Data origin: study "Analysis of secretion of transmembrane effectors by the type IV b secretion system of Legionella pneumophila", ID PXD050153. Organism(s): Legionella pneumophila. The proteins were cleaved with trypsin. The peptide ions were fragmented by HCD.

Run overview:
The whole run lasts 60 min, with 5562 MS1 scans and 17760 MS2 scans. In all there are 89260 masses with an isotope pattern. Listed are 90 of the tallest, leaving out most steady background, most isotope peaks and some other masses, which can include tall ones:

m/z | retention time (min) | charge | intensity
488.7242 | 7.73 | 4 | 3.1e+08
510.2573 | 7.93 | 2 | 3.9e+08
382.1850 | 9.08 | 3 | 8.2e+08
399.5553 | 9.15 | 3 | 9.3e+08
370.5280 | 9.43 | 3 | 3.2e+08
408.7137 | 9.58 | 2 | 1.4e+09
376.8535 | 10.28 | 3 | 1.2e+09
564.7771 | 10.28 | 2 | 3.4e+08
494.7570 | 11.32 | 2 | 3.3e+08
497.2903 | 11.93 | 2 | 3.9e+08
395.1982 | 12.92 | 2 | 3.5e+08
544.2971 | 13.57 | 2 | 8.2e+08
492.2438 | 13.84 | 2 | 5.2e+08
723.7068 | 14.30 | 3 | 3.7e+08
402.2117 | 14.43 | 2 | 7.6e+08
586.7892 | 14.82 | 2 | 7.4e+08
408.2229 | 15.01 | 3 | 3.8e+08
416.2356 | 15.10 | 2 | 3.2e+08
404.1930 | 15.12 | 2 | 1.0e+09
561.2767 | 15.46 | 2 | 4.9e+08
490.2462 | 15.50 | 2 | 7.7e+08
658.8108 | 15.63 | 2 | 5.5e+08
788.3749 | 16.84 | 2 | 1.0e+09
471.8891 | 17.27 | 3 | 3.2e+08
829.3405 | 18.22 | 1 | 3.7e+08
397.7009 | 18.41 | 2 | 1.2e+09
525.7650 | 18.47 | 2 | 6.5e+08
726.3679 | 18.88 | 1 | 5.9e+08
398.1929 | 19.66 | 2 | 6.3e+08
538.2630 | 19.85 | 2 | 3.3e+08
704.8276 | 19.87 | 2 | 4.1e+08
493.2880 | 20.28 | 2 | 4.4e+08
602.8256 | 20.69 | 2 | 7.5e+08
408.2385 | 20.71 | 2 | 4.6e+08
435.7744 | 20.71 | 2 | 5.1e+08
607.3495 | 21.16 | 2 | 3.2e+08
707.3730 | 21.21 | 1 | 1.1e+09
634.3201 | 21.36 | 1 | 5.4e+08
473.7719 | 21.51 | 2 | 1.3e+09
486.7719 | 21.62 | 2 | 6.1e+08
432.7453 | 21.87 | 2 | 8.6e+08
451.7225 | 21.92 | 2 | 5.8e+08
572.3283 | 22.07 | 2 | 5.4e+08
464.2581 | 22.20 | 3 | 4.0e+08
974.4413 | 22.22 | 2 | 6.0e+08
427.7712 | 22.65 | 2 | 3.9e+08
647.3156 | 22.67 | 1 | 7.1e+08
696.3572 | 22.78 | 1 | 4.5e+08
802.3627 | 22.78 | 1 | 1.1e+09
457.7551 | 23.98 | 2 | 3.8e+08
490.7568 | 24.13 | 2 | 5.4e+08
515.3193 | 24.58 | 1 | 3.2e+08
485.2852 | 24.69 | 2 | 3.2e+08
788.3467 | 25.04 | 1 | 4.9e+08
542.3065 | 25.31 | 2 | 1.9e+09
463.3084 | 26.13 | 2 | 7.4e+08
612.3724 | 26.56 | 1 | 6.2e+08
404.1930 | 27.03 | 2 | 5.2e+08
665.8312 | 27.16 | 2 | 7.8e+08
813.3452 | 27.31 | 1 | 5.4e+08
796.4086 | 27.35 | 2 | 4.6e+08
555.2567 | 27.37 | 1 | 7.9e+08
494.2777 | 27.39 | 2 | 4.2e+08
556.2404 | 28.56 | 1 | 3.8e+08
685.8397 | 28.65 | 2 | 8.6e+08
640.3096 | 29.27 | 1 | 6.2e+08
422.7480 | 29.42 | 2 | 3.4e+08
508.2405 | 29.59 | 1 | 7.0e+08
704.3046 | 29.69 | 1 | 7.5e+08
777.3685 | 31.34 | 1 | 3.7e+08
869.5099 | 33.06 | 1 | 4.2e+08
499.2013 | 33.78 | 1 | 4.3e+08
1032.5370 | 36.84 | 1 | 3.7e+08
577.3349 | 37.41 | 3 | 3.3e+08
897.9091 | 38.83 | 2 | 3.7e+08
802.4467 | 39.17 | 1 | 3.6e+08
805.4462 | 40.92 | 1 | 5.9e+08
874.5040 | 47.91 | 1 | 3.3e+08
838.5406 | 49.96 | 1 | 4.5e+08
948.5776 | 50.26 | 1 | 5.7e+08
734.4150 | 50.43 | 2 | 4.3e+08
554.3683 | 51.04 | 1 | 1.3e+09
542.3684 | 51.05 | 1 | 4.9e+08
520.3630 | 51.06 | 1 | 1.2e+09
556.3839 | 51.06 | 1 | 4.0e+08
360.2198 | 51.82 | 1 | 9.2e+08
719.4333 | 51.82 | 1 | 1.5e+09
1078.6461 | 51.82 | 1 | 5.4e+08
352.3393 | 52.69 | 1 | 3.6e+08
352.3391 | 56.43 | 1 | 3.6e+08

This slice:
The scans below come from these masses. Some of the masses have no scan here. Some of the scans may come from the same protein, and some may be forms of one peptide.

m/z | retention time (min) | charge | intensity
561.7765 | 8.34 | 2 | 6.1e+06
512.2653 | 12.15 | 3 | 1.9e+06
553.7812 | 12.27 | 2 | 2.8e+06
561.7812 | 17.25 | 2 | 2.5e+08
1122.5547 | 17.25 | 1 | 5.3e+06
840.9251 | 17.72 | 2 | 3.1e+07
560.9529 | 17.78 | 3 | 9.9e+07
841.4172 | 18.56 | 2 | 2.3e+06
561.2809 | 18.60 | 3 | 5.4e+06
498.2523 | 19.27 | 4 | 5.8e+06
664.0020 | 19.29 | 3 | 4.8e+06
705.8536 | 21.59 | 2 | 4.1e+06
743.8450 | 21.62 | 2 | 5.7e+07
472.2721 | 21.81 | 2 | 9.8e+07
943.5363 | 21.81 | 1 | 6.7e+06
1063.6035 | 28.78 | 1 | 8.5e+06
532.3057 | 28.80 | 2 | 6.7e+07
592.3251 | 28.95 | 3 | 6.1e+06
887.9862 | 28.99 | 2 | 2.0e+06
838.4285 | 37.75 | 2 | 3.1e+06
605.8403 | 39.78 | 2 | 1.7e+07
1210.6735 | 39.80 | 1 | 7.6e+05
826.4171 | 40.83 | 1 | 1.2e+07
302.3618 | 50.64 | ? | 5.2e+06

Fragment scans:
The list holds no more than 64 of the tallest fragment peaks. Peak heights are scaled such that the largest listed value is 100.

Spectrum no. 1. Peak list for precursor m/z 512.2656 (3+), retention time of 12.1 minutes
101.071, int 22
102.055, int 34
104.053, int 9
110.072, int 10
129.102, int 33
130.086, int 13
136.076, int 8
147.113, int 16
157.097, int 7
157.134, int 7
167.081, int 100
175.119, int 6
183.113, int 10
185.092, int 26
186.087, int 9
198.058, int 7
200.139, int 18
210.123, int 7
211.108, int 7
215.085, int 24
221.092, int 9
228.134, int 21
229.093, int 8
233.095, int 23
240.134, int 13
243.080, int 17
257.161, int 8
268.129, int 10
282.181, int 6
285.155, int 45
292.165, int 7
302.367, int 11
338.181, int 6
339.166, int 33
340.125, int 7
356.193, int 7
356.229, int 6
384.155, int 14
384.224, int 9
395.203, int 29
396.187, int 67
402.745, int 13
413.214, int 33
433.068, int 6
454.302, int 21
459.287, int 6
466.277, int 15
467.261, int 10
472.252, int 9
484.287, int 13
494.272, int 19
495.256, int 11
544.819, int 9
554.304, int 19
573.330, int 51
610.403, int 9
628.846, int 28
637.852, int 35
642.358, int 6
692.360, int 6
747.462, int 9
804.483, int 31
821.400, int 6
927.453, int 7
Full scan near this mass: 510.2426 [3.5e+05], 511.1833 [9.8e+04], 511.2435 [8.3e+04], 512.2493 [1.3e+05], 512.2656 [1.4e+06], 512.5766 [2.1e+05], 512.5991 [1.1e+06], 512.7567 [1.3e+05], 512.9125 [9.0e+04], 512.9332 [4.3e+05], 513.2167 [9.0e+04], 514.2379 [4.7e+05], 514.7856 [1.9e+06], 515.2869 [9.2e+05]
Ions assigned: y1 +K (147.113), y4 +PPL (454.302), y5 +R (610.403), y6 +H (747.462), y7 +G (804.483), y7^2 (402.745), y8^2 +I (459.287), y10^2 +GN (544.819), y11^2 +G (573.330), y12^2 +E (637.852), y1-H2O (129.102), y1-NH3 (130.086), y12-H2O^2 (628.846), b2-H2O (243.080), a1 (102.055), a2 (233.095), internal GGN (229.093), internal GNI (285.155), M immonium (104.053), H immonium (110.072)
Leading candidate: EMEGGNIGHRPPLK - near certain

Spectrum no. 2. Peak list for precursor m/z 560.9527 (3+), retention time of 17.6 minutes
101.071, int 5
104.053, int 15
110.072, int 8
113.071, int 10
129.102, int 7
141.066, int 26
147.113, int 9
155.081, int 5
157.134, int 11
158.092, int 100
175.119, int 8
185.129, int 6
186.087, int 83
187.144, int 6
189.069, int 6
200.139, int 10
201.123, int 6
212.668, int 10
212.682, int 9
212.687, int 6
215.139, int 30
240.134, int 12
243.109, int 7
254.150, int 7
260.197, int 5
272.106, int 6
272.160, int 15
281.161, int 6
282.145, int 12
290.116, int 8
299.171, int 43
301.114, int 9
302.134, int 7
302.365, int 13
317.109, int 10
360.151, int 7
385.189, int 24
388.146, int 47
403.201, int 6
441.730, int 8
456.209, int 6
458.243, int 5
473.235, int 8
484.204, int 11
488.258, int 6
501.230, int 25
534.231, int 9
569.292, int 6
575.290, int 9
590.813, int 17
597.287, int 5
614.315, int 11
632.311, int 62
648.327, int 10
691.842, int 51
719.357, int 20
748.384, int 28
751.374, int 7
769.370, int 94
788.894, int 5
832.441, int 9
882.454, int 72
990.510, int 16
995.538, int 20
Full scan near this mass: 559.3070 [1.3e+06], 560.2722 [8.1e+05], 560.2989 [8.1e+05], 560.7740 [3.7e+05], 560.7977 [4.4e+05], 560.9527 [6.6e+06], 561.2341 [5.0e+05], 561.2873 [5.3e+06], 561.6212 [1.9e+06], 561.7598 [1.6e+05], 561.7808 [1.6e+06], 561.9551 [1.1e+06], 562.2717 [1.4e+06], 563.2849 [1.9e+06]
Ions assigned: y1 +R (175.119), y4 +AQN (488.258), y5 +S (575.290), y6 +G (632.311), y7 +H (769.370), y7^2 (385.189), y8 +I (882.454), y8^2 (441.730), y9 +I (995.538), y11^2 +NA (590.813), y12^2 +D (648.327), y13^2 +S (691.842), y14^2 +I (748.384), b2 +NA (186.087), b3 +I (299.171), b5 +SD (501.230), b3-H2O (281.161), b3-NH3 (282.145), b5-NH3 (484.204), a2 (158.092), a5 (473.235), internal AI-CO (157.134), internal AI (185.129), internal IS (201.123), internal QN (243.109), internal AIS-H2O (254.150), internal AIS (272.160), internal DNA (301.114), internal SDN (317.109), internal SDNA (388.146), Q immonium (101.071), H immonium (110.072)
Leading candidate: NAISDNAIIHGSAQNR - near certain

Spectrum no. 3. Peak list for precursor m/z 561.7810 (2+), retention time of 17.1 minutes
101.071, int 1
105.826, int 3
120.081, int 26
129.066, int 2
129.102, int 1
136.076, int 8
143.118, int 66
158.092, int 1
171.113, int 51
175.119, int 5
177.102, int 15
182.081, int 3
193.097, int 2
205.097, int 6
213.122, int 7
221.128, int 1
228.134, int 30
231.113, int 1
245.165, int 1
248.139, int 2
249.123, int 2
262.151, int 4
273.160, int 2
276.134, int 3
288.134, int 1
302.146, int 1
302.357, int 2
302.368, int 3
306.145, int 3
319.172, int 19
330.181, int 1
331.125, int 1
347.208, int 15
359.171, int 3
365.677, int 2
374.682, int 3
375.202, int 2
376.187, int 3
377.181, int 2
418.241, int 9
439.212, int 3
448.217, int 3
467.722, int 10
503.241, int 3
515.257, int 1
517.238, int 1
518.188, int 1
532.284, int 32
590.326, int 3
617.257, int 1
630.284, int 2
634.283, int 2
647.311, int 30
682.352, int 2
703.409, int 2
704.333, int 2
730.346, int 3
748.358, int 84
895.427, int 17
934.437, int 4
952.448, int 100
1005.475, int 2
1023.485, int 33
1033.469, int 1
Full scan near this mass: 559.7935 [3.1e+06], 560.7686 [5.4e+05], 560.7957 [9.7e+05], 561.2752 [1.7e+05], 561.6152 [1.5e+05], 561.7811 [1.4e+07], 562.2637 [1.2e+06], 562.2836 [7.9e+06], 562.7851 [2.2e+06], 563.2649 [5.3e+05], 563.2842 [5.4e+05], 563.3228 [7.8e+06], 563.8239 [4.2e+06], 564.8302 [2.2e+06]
Ions assigned: y1 +R (175.119), y2 +S (262.151), y3 +G (319.172), y4 +V (418.241), y5 +N (532.284), y6 +D (647.311), y7 +T (748.358), y7^2 (374.682), y8 +F (895.427), y8^2 (448.217), y9 +G (952.448), y10 +A (1023.485), b2 +VA (171.113), b3 +G (228.134), b4 +F (375.202), y1-NH3 (158.092), y3-NH3 (302.146), y5-NH3 (515.257), y6-NH3 (630.284), y7-H2O (730.346), y7-H2O^2 (365.677), y8-H2O^2 (439.212), y9-H2O (934.437), y9-H2O^2 (467.722), y10-H2O (1005.475), y10-H2O^2 (503.241), a2 (143.118), a4 (347.208), internal AG-CO (101.071), internal AG (129.066), internal GF-CO (177.102), internal GF (205.097), internal FT-CO (221.128), internal FT-H2O (231.113), internal FT (249.123), internal AGF (276.134), internal GFT-H2O (288.134), internal GFT (306.145), internal TDN (331.125), internal AGFT (377.181), F immonium (120.081)
Leading candidate: VAGFTDNVGSR - near certain

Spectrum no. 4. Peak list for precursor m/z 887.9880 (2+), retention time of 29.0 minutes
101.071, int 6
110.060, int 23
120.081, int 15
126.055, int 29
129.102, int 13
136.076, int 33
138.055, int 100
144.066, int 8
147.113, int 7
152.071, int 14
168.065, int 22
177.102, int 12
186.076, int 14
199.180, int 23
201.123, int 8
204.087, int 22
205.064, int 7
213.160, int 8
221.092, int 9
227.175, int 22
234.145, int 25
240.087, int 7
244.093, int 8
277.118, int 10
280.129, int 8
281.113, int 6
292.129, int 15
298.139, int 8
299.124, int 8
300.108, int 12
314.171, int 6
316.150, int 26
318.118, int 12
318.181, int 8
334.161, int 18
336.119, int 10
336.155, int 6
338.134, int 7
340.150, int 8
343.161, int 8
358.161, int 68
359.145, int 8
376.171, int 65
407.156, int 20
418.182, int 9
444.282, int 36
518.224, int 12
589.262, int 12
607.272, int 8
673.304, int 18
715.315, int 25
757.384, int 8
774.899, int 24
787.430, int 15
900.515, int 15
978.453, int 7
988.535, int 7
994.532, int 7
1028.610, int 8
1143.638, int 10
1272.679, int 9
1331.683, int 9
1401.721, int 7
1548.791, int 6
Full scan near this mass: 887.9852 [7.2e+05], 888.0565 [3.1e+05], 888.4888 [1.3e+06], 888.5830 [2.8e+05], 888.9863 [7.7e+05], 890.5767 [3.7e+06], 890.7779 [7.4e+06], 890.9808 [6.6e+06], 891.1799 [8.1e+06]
Ions assigned: y1 +K (147.113), y2 +S (234.145), y4 +PI (444.282), y7 +TNQ (787.430), y8 +L (900.515), y9 +K (1028.610), y10 +D (1143.638), y11 +E (1272.679), y12 +E (1401.721), y13 +F (1548.791), y13^2 (774.899), b2 +LL (227.175), b8 (988.535), b11 +TNQ (1331.683), y1-H2O (129.102), a2 (199.180), Q immonium (101.071), F immonium (120.081)
Leading candidate: LLFEEDKLTNQPISK - near certain

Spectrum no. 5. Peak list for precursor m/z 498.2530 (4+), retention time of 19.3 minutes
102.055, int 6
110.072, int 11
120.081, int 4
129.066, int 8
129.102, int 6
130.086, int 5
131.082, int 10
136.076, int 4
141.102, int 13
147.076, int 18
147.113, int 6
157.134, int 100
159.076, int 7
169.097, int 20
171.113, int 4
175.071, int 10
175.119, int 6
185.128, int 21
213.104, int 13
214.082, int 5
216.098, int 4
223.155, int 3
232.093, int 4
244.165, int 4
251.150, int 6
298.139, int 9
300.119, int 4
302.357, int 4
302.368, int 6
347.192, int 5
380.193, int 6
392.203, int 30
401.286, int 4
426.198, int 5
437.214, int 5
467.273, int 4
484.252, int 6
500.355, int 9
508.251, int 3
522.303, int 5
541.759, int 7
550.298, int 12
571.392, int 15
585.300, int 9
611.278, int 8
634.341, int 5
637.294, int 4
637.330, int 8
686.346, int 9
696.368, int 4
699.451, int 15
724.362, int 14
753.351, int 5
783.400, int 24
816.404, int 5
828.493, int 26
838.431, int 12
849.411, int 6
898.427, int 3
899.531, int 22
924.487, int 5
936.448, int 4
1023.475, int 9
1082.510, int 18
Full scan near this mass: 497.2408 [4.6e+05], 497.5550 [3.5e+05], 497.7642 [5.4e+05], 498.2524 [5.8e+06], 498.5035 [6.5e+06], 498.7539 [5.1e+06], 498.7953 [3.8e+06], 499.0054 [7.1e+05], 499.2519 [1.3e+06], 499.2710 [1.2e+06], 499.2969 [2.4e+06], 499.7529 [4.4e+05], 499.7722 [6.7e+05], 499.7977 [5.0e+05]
Ions assigned: y1 +K (147.113), y3 +AE (347.192), y4 +H (484.252), y5 +T (585.300), y6 +T (686.346), y7 +P (783.400), y7^2 (392.203), y8 +D (898.427), y10 +PS (1082.510), y10^2 (541.759), y15^2 (816.404), b2 +AI (185.128), y1-H2O (129.102), y1-NH3 (130.086), a2 (157.134), a3 (244.165), internal SS-CO (147.076), internal GL (171.113), internal SS (175.071), internal SSG-H2O (214.082), internal HL-CO (223.155), internal SSG (232.093), internal HL (251.150), internal PSD (300.119), internal LEH (380.193), internal GLEH (437.214), internal PTTHA (508.251), internal PTTHAE (637.294), E immonium (102.055), H immonium (110.072)
Leading candidate: AISSGLEHLPSDPTTHAEK - near certain

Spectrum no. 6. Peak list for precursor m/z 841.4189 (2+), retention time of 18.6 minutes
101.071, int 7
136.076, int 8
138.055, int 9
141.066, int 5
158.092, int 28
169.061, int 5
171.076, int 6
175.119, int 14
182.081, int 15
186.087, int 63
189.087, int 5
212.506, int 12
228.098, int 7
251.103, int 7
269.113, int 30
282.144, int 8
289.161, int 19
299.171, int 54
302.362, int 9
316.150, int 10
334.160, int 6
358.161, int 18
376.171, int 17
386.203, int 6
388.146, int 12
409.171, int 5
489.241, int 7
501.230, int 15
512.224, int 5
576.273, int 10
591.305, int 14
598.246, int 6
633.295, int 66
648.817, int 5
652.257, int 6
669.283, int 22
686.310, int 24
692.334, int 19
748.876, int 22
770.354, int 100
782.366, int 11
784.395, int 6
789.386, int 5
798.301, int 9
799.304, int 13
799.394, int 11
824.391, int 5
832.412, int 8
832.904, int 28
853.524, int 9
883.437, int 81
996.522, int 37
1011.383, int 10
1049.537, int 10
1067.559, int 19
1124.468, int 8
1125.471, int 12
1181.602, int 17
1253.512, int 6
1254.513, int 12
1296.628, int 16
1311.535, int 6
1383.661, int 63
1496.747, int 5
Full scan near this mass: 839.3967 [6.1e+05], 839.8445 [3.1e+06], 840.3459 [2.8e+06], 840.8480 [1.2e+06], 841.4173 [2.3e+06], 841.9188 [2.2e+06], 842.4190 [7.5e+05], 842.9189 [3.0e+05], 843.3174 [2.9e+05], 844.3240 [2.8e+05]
Relative to scan 2, this peptide measures about 0.99 Da heavier. The peaks in common include that scan's b2, b3, b5 and y1. Moved by the same mass: scan 2's y4 to 489.241, y5 to 576.273, y6 to 633.295, y7 to 770.354, y8 to 883.437.
Ions assigned: y1 +R (175.119), y2 +N (289.161), y4 +AQ[+0.9840] (489.241), y5 +S (576.273), y6 +G (633.295), y7 +H (770.354), y8 +I (883.437), y9 +I (996.522), y10 +A (1067.559), y11 +N (1181.602), y11^2 (591.305), y12 +D (1296.628), y12^2 (648.817), y13 +S (1383.661), y13^2 (692.334), y14 +I (1496.747), y14^2 (748.876), y15^2 +A (784.395), b2 +NA (186.087), b3 +I (299.171), b4 +S (386.203), b5 +D (501.230), b7 +NA (686.310), b8 +I (799.394), b10 +IH (1049.537), b2-NH3 (169.061), b3-NH3 (282.144), b6-NH3 (598.246), b7-NH3 (669.283), b8-NH3 (782.366), a2 (158.092), precursor-H2O^2 (832.412), precursor-NH3^2 (832.904), internal ISD (316.150), internal SDNA (388.146)
Leading candidate: NAISDNAIIHGSAQ[+0.9840]NR - very likely

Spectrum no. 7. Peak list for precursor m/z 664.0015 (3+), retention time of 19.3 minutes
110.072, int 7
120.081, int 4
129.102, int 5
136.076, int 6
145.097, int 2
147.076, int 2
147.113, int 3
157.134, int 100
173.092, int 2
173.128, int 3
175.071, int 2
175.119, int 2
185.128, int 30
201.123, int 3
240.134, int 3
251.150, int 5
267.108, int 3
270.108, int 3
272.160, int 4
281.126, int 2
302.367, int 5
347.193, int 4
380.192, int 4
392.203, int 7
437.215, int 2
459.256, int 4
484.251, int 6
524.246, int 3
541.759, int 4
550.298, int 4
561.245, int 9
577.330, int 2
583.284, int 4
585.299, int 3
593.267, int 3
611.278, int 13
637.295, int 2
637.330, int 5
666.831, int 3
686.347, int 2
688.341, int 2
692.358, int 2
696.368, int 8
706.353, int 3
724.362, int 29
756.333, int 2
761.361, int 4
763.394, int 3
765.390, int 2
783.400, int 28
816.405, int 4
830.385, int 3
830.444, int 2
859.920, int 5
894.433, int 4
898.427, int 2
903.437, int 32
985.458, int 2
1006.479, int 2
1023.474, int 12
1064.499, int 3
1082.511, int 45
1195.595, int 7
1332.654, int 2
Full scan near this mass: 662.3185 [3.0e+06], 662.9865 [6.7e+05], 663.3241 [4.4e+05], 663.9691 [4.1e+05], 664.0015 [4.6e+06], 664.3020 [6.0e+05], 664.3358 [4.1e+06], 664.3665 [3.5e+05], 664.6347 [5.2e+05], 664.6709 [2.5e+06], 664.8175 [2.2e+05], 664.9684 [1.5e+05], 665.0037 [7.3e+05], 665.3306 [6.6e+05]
Same neutral mass as scan 5, in a different charge state and at about the same time. Shared peaks include that scan's y5, y6, y7, y7^2, y8, y10, y10^2 and y15^2.
Ions assigned: y1 +K (147.113), y3 +AE (347.193), y4 +H (484.251), y5 +T (585.299), y6 +T (686.347), y7 +P (783.400), y7^2 (392.203), y8 +D (898.427), y9 +S (985.458), y10 +P (1082.511), y10^2 (541.759), y11 +L (1195.595), y12 +H (1332.654), y12^2 (666.831), y15^2 +GLE (816.405), y16^2 +S (859.920), y17^2 +S (903.437), b2 +AI (185.128), b3 +S (272.160), y1-H2O (129.102), y7-H2O (765.390), y10-H2O (1064.499), y17-H2O^2 (894.433), a2 (157.134), internal SS-CO (147.076), internal IS-CO (173.128), internal SS (175.071), internal IS (201.123), internal HL (251.150), internal EH (267.108), internal LEH (380.192), internal GLEH (437.215), internal PTTHAE (637.295), H immonium (110.072)
Leading candidate: AISSGLEHLPSDPTTHAEK - near certain

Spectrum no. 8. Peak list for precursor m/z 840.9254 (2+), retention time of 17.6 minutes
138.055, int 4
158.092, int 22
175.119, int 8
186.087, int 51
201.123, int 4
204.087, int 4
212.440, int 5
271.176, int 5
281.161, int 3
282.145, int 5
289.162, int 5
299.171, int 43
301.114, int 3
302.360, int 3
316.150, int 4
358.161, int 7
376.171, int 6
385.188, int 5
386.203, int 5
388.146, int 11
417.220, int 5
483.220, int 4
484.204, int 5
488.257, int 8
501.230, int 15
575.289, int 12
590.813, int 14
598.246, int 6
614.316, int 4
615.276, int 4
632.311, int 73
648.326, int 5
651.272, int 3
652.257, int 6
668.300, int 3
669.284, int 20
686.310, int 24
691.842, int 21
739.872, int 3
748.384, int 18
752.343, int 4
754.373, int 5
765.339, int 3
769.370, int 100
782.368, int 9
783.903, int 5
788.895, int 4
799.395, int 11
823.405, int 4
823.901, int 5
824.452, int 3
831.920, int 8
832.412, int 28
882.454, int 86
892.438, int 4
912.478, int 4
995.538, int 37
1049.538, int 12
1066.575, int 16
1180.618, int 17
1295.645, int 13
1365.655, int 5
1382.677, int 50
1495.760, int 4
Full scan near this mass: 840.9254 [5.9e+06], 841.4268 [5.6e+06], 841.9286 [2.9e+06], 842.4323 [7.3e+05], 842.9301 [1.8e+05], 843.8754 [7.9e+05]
Same neutral mass as scan 2, at another charge and at about the same time. Recurring here: scan 2's y6, y7, y8, y9, y11^2, y12^2, y13^2 and y14^2.
Ions assigned: y1 +R (175.119), y2 +N (289.162), y3 +Q (417.220), y4 +A (488.257), y5 +S (575.289), y6 +G (632.311), y7 +H (769.370), y8 +I (882.454), y9 +I (995.538), y10 +A (1066.575), y11 +N (1180.618), y11^2 (590.813), y12 +D (1295.645), y12^2 (648.326), y13 +S (1382.677), y13^2 (691.842), y14 +I (1495.760), y14^2 (748.384), y15^2 +A (783.903), b2 +NA (186.087), b3 +I (299.171), b4 +S (386.203), b5 +D (501.230), b6 +N (615.276), b7 +A (686.310), b8 +I (799.395), b9 +I (912.478), b10 +H (1049.538), y7-NH3 (752.343), y13-NH3 (1365.655), y14-NH3^2 (739.872), b3-H2O (281.161), b3-NH3 (282.145), b5-H2O (483.220), b5-NH3 (484.204), b6-NH3 (598.246), b7-H2O (668.300), b7-NH3 (669.284), b8-NH3 (782.368), a2 (158.092), a3 (271.176), precursor-H2O^2 (831.920), precursor-NH3^2 (832.412), internal IS (201.123), internal DNA (301.114), internal ISD (316.150), internal SDNA (388.146)
Leading candidate: NAISDNAIIHGSAQNR - near certain

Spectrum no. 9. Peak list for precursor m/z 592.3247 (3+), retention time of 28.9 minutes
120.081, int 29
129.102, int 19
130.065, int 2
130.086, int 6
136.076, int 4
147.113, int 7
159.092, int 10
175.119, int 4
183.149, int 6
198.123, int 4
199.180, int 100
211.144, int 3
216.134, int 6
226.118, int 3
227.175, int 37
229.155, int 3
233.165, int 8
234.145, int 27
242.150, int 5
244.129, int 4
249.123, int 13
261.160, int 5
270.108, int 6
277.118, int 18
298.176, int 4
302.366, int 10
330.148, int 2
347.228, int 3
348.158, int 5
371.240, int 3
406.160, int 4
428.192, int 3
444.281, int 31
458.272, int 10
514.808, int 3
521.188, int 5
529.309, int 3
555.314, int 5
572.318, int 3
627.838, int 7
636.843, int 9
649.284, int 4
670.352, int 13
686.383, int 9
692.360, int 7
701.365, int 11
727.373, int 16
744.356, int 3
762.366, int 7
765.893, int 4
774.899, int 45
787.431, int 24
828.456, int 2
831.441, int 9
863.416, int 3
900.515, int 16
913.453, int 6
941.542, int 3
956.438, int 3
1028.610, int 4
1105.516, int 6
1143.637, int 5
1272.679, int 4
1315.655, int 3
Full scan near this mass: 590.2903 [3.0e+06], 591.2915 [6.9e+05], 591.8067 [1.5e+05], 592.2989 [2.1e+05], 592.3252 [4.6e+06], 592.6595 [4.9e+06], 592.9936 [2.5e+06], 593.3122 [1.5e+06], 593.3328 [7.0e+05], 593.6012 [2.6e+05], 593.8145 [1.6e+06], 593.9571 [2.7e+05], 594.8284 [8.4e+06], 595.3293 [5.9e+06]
The same neutral mass as scan 4, at another charge and at about the same time. The peaks in common include scan 4's y2, y4, y7, y8, y9, y10, y11 and y13^2.
Ions assigned: y1 +K (147.113), y2 +S (234.145), y3 +I (347.228), y4 +P (444.281), y6 +NQ (686.383), y7 +T (787.431), y8 +L (900.515), y9 +K (1028.610), y9^2 (514.808), y10 +D (1143.637), y10^2 (572.318), y11 +E (1272.679), y11^2 (636.843), y12^2 +E (701.365), y13^2 +F (774.899), y14^2 +L (831.441), b2 +LL (227.175), y1-H2O (129.102), y1-NH3 (130.086), y2-H2O (216.134), y5-NH3 (555.314), y11-H2O^2 (627.838), y12-H2O^2 (692.360), y13-H2O^2 (765.893), a2 (199.180), internal PI-CO (183.149), internal QP-CO (198.123), internal PI (211.144), internal QP (226.118), internal LF-CO (233.165), internal DK (244.129), internal FE-CO (249.123), internal LF (261.160), internal FE (277.118), internal PIS (298.176), internal FEE (406.160), internal FEED (521.188), F immonium (120.081)
Leading candidate: LLFEEDKLTNQPISK - near certain

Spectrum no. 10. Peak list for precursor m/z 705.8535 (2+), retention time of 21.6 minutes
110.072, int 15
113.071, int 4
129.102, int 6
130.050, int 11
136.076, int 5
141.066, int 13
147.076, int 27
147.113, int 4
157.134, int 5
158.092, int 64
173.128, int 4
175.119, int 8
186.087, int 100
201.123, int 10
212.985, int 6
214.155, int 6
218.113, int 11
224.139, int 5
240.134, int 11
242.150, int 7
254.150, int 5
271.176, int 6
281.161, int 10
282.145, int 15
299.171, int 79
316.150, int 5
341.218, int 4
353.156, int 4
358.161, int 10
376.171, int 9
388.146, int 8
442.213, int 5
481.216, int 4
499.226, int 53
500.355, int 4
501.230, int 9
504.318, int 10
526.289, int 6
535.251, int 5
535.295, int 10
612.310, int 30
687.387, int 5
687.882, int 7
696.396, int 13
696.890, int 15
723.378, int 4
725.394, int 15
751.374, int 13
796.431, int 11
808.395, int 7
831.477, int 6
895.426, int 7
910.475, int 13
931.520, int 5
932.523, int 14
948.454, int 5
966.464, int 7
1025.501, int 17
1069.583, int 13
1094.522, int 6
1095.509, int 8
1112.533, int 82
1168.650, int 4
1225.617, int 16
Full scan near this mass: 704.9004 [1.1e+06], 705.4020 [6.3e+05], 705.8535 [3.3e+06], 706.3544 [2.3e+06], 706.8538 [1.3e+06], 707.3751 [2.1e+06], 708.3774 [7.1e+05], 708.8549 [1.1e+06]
Compared with scan 8, this peptide measures about 270.14 Da lighter. Shared peaks include that scan's b2, b3 and b5. Moved by the same mass: scan 8's y3 to 147.076 (y1 here), y4 to 218.113 (y2 here), y7 to 499.226 (y5 here), y8 to 612.310 (y6 here), y9 to 725.394 (y7 here).
Ions assigned: y1 +Q (147.076), y2 +A (218.113), y5 +HGS (499.226), y6 +I (612.310), y7 +I (725.394), y8 +A (796.431), y9 +N (910.475), y10 +D (1025.501), y11 +S (1112.533), y12 +I (1225.617), b2 +NA (186.087), b3 +I (299.171), b5 +SD (501.230), y1-NH3 (130.050), y5-H2O (481.216), y11-H2O (1094.522), y11-NH3 (1095.509), b3-H2O (281.161), b3-NH3 (282.145), a2 (158.092), a3 (271.176), internal IS-CO (173.128), internal IS (201.123), internal ISD (316.150), internal HGSA (353.156), internal SDNA (388.146), H immonium (110.072)
Leading candidate: NAISDNAIIHGSAQ - near certain

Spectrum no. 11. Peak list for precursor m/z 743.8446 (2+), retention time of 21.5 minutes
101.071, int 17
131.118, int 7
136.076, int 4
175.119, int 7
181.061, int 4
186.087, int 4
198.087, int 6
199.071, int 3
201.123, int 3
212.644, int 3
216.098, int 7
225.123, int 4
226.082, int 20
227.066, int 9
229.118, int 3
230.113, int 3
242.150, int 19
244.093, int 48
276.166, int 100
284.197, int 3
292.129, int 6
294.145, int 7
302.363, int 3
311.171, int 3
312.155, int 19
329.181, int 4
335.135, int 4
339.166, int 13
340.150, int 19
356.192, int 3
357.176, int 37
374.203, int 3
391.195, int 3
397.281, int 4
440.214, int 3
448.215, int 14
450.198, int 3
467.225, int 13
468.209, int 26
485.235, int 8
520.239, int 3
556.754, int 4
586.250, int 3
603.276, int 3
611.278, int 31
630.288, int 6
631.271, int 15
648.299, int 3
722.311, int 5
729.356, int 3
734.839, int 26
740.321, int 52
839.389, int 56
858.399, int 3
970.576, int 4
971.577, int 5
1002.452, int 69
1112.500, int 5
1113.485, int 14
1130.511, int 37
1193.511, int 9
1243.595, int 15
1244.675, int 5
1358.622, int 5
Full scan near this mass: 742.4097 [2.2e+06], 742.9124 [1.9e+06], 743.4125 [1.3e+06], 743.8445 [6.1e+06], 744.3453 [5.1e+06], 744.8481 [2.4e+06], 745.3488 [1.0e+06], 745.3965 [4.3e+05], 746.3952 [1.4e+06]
Ions assigned: y1 +R (175.119), y2 +T (276.166), y3 +D (391.195), y4 +G (448.215), y5 +Y (611.278), y6 +E (740.321), y7 +V (839.389), y8 +Y (1002.452), y9 +Q (1130.511), y10 +I (1243.595), y11 +D (1358.622), b2 +QD (244.093), b3 +I (357.176), b4 +Q (485.235), b5 +Y (648.299), y6-H2O (722.311), y9-H2O (1112.500), y9-NH3 (1113.485), y9-H2O^2 (556.754), b2-H2O (226.082), b2-NH3 (227.066), b3-H2O (339.166), b3-NH3 (340.150), b4-H2O (467.225), b4-NH3 (468.209), b5-H2O (630.288), b5-NH3 (631.271), b6-H2O (729.356), b7-H2O (858.399), b10-H2O (1193.511), a1 (101.071), a2 (216.098), a3 (329.181), precursor-H2O^2 (734.839), internal DI-CO (201.123), internal DI (229.118), internal IQ (242.150), internal QY (292.129), internal DIQY (520.239), Y immonium (136.076)
Leading candidate: QDIQYVEYGDTR - near certain

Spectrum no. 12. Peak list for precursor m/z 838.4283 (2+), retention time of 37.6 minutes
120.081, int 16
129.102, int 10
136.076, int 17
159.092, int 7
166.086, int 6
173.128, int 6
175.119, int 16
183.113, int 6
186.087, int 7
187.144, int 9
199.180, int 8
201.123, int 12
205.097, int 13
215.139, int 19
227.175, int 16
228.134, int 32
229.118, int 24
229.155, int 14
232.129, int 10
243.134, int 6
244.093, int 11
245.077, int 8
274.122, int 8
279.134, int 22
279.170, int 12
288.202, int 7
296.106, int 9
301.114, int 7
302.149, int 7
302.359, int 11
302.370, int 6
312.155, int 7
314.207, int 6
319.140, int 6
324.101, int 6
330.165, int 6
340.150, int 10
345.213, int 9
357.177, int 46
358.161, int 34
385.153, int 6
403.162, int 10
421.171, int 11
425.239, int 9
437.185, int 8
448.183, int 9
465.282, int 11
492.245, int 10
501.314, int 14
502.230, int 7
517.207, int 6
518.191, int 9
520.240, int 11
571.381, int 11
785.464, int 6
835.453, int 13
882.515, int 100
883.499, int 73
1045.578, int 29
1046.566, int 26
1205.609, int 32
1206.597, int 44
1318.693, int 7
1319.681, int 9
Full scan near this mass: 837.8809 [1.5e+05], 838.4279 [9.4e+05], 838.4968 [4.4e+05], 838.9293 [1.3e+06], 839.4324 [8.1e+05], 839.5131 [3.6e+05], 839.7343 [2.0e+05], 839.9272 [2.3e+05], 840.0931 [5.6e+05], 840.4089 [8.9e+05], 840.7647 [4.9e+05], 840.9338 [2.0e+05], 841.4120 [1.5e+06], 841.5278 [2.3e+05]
Ions assigned: y1 +R (175.119), y2 +I (288.202), y4 +NV (501.314), y7 +GLN (785.464), y8 +P (882.515), y9 +Y (1045.578), y10 +C[+57.0215] (1205.609), y11 +I (1318.693), b2 +LN[+0.9840] (229.118), b3 +E (358.161), b3-H2O (340.150), a2 (201.123), a3 (330.165), internal EIC[+57.0215]-H2O (385.153), internal EIC[+57.0215] (403.162), internal IC[+57.0215]Y (437.185), internal N[+0.9840]EIC[+57.0215] (518.191), Y immonium (136.076)
Leading candidate: LN[+0.9840]EIC[+57.0215]YPGLNNVIR - very likely; else LNEIC[+57.0215]YPGLN[+0.9840]NVIR - long shot

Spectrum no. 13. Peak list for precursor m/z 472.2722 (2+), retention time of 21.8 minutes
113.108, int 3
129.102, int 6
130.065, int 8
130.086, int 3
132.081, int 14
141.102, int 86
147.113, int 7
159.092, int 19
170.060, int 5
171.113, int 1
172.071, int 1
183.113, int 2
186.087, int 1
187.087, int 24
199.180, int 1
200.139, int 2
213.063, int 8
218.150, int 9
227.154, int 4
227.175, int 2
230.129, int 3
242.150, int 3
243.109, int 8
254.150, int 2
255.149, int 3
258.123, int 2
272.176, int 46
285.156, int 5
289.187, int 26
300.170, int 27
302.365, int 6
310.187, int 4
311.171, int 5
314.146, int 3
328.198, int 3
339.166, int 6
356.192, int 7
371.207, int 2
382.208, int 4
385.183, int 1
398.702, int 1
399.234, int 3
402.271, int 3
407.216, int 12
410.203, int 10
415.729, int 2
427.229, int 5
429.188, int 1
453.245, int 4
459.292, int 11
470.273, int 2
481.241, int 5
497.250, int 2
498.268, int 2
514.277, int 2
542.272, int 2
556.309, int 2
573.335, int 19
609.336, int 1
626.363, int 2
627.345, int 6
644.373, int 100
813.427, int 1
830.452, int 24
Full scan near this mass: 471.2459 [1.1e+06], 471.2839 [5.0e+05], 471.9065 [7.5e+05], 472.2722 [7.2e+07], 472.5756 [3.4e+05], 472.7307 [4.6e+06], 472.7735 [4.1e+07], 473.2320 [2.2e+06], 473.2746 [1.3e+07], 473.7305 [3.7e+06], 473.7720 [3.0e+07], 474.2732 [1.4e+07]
Ions assigned: y1 +K (147.113), y2 +A (218.150), y3 +A (289.187), y4 +I (402.271), y5 +G (459.292), y6 +N (573.335), y7 +A (644.373), y8 +W (830.452), y8^2 (415.729), b2 +LW (300.170), b3 +A (371.207), b5 +NG (542.272), y1-H2O (129.102), y1-NH3 (130.086), y2-H2O (200.139), y6-NH3 (556.309), y7-NH3 (627.345), y8-NH3 (813.427), y8-NH3^2 (407.216), a2 (272.176), a5 (514.277), internal GI (171.113), internal NG (172.071), internal AN (186.087), internal WA-CO (230.129), internal GIA (242.150), internal ANG (243.109), internal WA (258.123), internal NGI (285.156), internal ANGI (356.192), internal WANG (429.188), W immonium (159.092)
Leading candidate: LWANGIAAK - near certain

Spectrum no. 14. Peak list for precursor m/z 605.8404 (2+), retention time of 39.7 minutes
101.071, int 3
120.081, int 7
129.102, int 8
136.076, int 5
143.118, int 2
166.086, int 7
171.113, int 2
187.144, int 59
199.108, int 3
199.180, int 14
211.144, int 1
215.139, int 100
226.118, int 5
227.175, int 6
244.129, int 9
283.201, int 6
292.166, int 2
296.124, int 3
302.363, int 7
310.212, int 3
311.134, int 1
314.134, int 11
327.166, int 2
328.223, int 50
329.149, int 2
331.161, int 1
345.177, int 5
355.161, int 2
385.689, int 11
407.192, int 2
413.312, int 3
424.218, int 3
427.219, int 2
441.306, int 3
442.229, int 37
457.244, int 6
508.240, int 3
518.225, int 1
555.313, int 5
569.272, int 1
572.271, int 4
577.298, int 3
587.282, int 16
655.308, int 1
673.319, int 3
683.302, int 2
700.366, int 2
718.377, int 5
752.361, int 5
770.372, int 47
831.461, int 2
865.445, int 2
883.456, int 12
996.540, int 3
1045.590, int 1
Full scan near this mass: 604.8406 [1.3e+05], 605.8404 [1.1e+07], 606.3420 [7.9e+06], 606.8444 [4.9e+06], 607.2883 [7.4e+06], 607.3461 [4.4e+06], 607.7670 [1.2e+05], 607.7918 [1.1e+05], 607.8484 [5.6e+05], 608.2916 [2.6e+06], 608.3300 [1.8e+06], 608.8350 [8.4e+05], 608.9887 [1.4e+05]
Ions assigned: y1 +F (166.086), y2 +Y (329.149), y3 +K (457.244), y4 +D (572.271), y5 +T (673.319), y6 +P (770.372), y6^2 (385.689), y7 +I (883.456), y7^2 (442.229), y8 +I (996.540), y9^2 +L (555.313), b2 +TL (215.139), b3 +I (328.223), b4 +I (441.306), b9 (1045.590), y5-H2O (655.308), y6-H2O (752.361), y7-H2O (865.445), b3-H2O (310.212), a2 (187.144), a4 (413.312), internal PT-CO (171.113), internal PT (199.108), internal LI-CO (199.180), internal IP (211.144), internal LI (227.175), internal DK (244.129), internal KY (292.166), internal PTD-H2O (296.124), internal PTD (314.134), internal TDK-H2O (327.166), internal TDK (345.177), internal DKY (407.192), internal IPTD (427.219), internal TDKY (508.240), F immonium (120.081), Y immonium (136.076)
Leading candidate: TLIIPTDKYF - near certain

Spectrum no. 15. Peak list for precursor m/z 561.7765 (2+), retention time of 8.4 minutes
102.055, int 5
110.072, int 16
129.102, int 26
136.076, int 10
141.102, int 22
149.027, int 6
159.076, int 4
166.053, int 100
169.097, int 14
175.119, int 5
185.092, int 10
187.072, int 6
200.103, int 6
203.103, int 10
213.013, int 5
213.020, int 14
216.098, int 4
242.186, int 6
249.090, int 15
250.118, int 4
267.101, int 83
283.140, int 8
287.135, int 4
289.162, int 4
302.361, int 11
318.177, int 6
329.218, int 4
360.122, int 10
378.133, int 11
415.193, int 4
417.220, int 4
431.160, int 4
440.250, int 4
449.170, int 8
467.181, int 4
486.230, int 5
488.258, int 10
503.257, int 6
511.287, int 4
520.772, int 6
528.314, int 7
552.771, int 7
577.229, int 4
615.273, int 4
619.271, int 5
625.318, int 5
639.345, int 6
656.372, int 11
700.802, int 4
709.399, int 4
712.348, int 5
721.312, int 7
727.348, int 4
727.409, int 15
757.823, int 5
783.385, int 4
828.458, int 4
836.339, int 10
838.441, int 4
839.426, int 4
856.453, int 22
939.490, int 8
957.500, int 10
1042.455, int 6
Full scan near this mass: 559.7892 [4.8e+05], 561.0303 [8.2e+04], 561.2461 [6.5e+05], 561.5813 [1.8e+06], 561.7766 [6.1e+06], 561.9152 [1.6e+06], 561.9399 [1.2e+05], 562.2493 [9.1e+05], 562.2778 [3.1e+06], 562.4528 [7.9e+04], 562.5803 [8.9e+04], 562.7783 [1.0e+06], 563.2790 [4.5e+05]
Ions assigned: y1 +M[+15.9949] (166.053), y2 +T (267.101), y4 +AE (467.181), b2 +KL (242.186), b3 +S (329.218), b5 +QA (528.314), b6 +Q (656.372), b7 +A (727.409), b8 +E (856.453), b9 +T (957.500), y2-CH4SO (203.103), y2-H2O (249.090), y3-H2O (378.133), y4-H2O (449.170), y5-H2O (577.229), b4-NH3 (440.250), b5-NH3 (511.287), b6-NH3 (639.345), b7-H2O (709.399), b8-H2O (838.441), b8-NH3 (839.426), b9-H2O (939.490), a8 (828.458), precursor-H2O^2 (552.771), internal QA (200.103), internal SQ (216.098), internal SQA (287.135), internal SQAQ (415.193), E immonium (102.055)
Leading candidate: KLSQAQAETM[+15.9949] - near certain

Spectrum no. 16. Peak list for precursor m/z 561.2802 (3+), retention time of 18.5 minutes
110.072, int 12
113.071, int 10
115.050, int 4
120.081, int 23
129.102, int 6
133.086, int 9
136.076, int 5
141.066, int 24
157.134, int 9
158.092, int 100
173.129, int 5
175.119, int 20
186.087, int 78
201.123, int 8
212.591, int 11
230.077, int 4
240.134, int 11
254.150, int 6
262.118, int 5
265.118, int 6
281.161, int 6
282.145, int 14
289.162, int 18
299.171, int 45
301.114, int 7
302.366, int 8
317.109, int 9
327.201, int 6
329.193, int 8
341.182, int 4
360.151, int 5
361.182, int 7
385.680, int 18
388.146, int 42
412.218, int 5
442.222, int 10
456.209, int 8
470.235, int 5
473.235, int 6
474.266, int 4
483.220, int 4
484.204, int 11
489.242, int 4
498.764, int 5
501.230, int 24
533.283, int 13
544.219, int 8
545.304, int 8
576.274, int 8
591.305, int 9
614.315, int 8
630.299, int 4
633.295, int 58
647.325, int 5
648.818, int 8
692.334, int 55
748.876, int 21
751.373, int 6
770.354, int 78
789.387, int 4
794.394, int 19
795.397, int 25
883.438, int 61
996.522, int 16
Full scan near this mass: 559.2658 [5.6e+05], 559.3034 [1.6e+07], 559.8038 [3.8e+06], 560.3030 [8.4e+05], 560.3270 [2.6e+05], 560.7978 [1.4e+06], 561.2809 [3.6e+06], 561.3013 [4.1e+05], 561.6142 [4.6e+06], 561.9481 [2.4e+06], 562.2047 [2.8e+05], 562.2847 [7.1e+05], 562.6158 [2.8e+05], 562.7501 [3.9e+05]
The same neutral mass as scan 6, in a different charge state and at about the same time. Recurring here: that scan's y6, y7, y8, y9, y11^2, y12^2, y13^2 and y14^2.
Ions assigned: y1 +R (175.119), y2 +N (289.162), y4 +AQ[+0.9840] (489.242), y5 +S (576.274), y6 +G (633.295), y7 +H (770.354), y7^2 (385.680), y8 +I (883.438), y8^2 (442.222), y9 +I (996.522), y9^2 (498.764), y11^2 +NA (591.305), y12^2 +D (648.818), y13^2 +S (692.334), y14^2 +I (748.876), b2 +NA (186.087), b3 +I (299.171), b5 +SD (501.230), b3-H2O (281.161), b3-NH3 (282.145), b5-H2O (483.220), b5-NH3 (484.204), a2 (158.092), a5 (473.235), internal IS-CO (173.129), internal IS (201.123), internal DN (230.077), internal DNA (301.114), internal SDN (317.109), internal SDNA (388.146), H immonium (110.072)
Leading candidate: NAISDNAIIHGSAQ[+0.9840]NR - very likely

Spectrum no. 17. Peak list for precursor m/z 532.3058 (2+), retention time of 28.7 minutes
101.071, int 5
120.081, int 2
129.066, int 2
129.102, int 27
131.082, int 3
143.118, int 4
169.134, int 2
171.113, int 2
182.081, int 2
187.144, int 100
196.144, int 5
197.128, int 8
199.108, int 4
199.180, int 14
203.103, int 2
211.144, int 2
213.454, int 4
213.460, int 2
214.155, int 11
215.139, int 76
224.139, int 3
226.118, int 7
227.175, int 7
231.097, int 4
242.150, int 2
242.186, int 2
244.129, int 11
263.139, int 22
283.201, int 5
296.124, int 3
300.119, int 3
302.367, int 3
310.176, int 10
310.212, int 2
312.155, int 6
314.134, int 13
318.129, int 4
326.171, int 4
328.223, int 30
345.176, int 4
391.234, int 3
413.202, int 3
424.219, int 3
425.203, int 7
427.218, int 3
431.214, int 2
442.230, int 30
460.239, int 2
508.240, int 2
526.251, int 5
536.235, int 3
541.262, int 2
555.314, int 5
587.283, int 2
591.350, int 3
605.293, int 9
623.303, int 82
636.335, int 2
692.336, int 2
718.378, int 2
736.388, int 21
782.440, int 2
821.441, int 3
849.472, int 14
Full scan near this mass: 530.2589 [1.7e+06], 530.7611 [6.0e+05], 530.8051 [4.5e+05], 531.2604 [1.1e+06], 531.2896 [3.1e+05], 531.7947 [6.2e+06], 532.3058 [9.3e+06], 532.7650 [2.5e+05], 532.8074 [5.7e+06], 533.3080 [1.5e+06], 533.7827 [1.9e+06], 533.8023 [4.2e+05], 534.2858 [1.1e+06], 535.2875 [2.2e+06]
Compared with scan 14, the neutral mass is about 147.07 Da lighter. The peaks in common include that scan's b2 and b3. Moved by the same mass: that scan's y2 to 182.081 (y1 here), y3 to 310.176 (y2 here), y4 to 425.203 (y3 here), y5 to 526.251 (y4 here), y6 to 623.303 (y5 here).
Ions assigned: y1 +Y (182.081), y2 +K (310.176), y3 +D (425.203), y4 +T (526.251), y5 +P (623.303), y5^2 (312.155), y6 +I (736.388), y7 +I (849.472), b2 +TL (215.139), b3 +I (328.223), y4-H2O (508.240), y5-H2O (605.293), y6-H2O (718.378), b2-H2O (197.128), b3-H2O (310.212), a2 (187.144), internal PT-CO (171.113), internal PT (199.108), internal LI-CO (199.180), internal IP (211.144), internal LI (227.175), internal DK (244.129), internal PTD-H2O (296.124), internal PTD (314.134), internal TDK (345.176), internal IPTD (427.218), internal PTDK (442.230)
Leading candidate: TLIIPTDKY - near certain

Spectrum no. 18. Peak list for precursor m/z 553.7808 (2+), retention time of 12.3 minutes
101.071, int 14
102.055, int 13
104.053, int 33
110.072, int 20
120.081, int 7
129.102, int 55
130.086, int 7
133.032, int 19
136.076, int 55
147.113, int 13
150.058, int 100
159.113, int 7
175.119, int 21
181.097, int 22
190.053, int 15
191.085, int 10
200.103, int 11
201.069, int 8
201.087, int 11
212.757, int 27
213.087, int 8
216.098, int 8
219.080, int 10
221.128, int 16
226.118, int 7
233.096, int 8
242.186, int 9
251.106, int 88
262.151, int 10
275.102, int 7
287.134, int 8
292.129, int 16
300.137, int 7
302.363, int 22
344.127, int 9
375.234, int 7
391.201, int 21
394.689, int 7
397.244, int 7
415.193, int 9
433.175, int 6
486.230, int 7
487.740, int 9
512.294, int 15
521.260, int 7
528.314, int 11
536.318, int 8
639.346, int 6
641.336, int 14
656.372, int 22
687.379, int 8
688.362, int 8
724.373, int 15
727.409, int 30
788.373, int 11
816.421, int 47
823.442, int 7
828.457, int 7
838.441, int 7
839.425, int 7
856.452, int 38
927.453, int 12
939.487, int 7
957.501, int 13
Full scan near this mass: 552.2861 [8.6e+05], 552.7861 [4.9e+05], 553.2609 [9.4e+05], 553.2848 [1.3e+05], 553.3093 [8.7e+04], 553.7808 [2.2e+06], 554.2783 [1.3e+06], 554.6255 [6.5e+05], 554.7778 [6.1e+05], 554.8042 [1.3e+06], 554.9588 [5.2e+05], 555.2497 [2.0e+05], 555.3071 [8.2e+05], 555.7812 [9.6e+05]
Relative to scan 15, the neutral mass is about 15.99 Da lighter. Recurring here: that scan's b2, b5, b6, b7, b8 and b9. Shifted by that mass: scan 15's y1 to 150.058, y2 to 251.106.
Ions assigned: y1 +M (150.058), y2 +T (251.106), b2 +KL (242.186), b5 +SQA (528.314), b6 +Q (656.372), b7 +A (727.409), b8 +E (856.452), b9 +T (957.501), y2-H2O (233.096), y4-H2O (433.175), b6-NH3 (639.346), b8-H2O (838.441), b8-NH3 (839.425), b9-H2O (939.487), a8 (828.457), internal SQA (287.134), internal SQAQ (415.193), Q immonium (101.071), E immonium (102.055), M immonium (104.053)
Leading candidate: KLSQAQAETM - near certain

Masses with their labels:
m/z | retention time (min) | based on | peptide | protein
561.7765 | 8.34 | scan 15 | KLSQAQAETM[+15.9949] | OmpA family protein (A0AAN5T580)
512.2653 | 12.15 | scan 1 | EMEGGNIGHRPPLK | Glutamine synthetase (A0A128UQH5)
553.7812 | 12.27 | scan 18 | KLSQAQAETM | OmpA family protein (A0AAN5T580)
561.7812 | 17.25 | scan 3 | VAGFTDNVGSR | OmpA family protein (A0AAN5T580)
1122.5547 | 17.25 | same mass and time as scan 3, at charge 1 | VAGFTDNVGSR | OmpA family protein (A0AAN5T580)
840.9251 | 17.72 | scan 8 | NAISDNAIIHGSAQNR | OmpA family protein (A0AAN5T580)
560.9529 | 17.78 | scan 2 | NAISDNAIIHGSAQNR | OmpA family protein (A0AAN5T580)
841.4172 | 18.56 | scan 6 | NAISDNAIIHGSAQ[+0.9840]NR | OmpA family protein (A0AAN5T580)
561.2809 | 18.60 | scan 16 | NAISDNAIIHGSAQ[+0.9840]NR | OmpA family protein (A0AAN5T580)
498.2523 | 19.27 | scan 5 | AISSGLEHLPSDPTTHAEK | ravN
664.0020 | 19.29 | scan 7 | AISSGLEHLPSDPTTHAEK | ravN
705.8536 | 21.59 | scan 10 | NAISDNAIIHGSAQ | OmpA family protein (A0AAN5T580)
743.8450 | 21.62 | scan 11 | QDIQYVEYGDTR | OmpA family protein (A0AAN5T580)
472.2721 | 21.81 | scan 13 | LWANGIAAK | OmpA family protein (A0AAN5T580)
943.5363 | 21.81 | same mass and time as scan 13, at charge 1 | LWANGIAAK | OmpA family protein (A0AAN5T580)
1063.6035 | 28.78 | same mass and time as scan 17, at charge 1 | TLIIPTDKY | OmpA family protein (A0AAN5T580)
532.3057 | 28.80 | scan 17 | TLIIPTDKY | OmpA family protein (A0AAN5T580)
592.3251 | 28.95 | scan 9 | LLFEEDKLTNQPISK | ravN
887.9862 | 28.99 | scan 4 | LLFEEDKLTNQPISK | ravN
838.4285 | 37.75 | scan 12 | LN[+0.9840]EIC[+57.0215]YPGLNNVIR (site uncertain) | OmpA family protein (A0AAN5T580)
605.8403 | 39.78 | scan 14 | TLIIPTDKYF | OmpA family protein (A0AAN5T580)
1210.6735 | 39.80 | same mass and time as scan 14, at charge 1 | TLIIPTDKYF | OmpA family protein (A0AAN5T580)
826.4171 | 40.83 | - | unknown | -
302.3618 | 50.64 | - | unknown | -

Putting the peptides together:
- Scans 2, 3, 6, 8, 10, 11, 12, 13, 14, 15, 16, 17 and 18: 9 peptides of OmpA family protein (JBJ86_09025, A0AAN5T580). These scans cover residues 112-133, 140-153, 165-175, 180-189, 193-201 and 212-227 of its 249 residues.
- Scans 4, 5, 7 and 9: 2 peptides of Dot/Icm T4SS effector RavN (ravN, A0AAN5PLA0). These scans cover residues 35-53 and 70-84 of its 212 residues.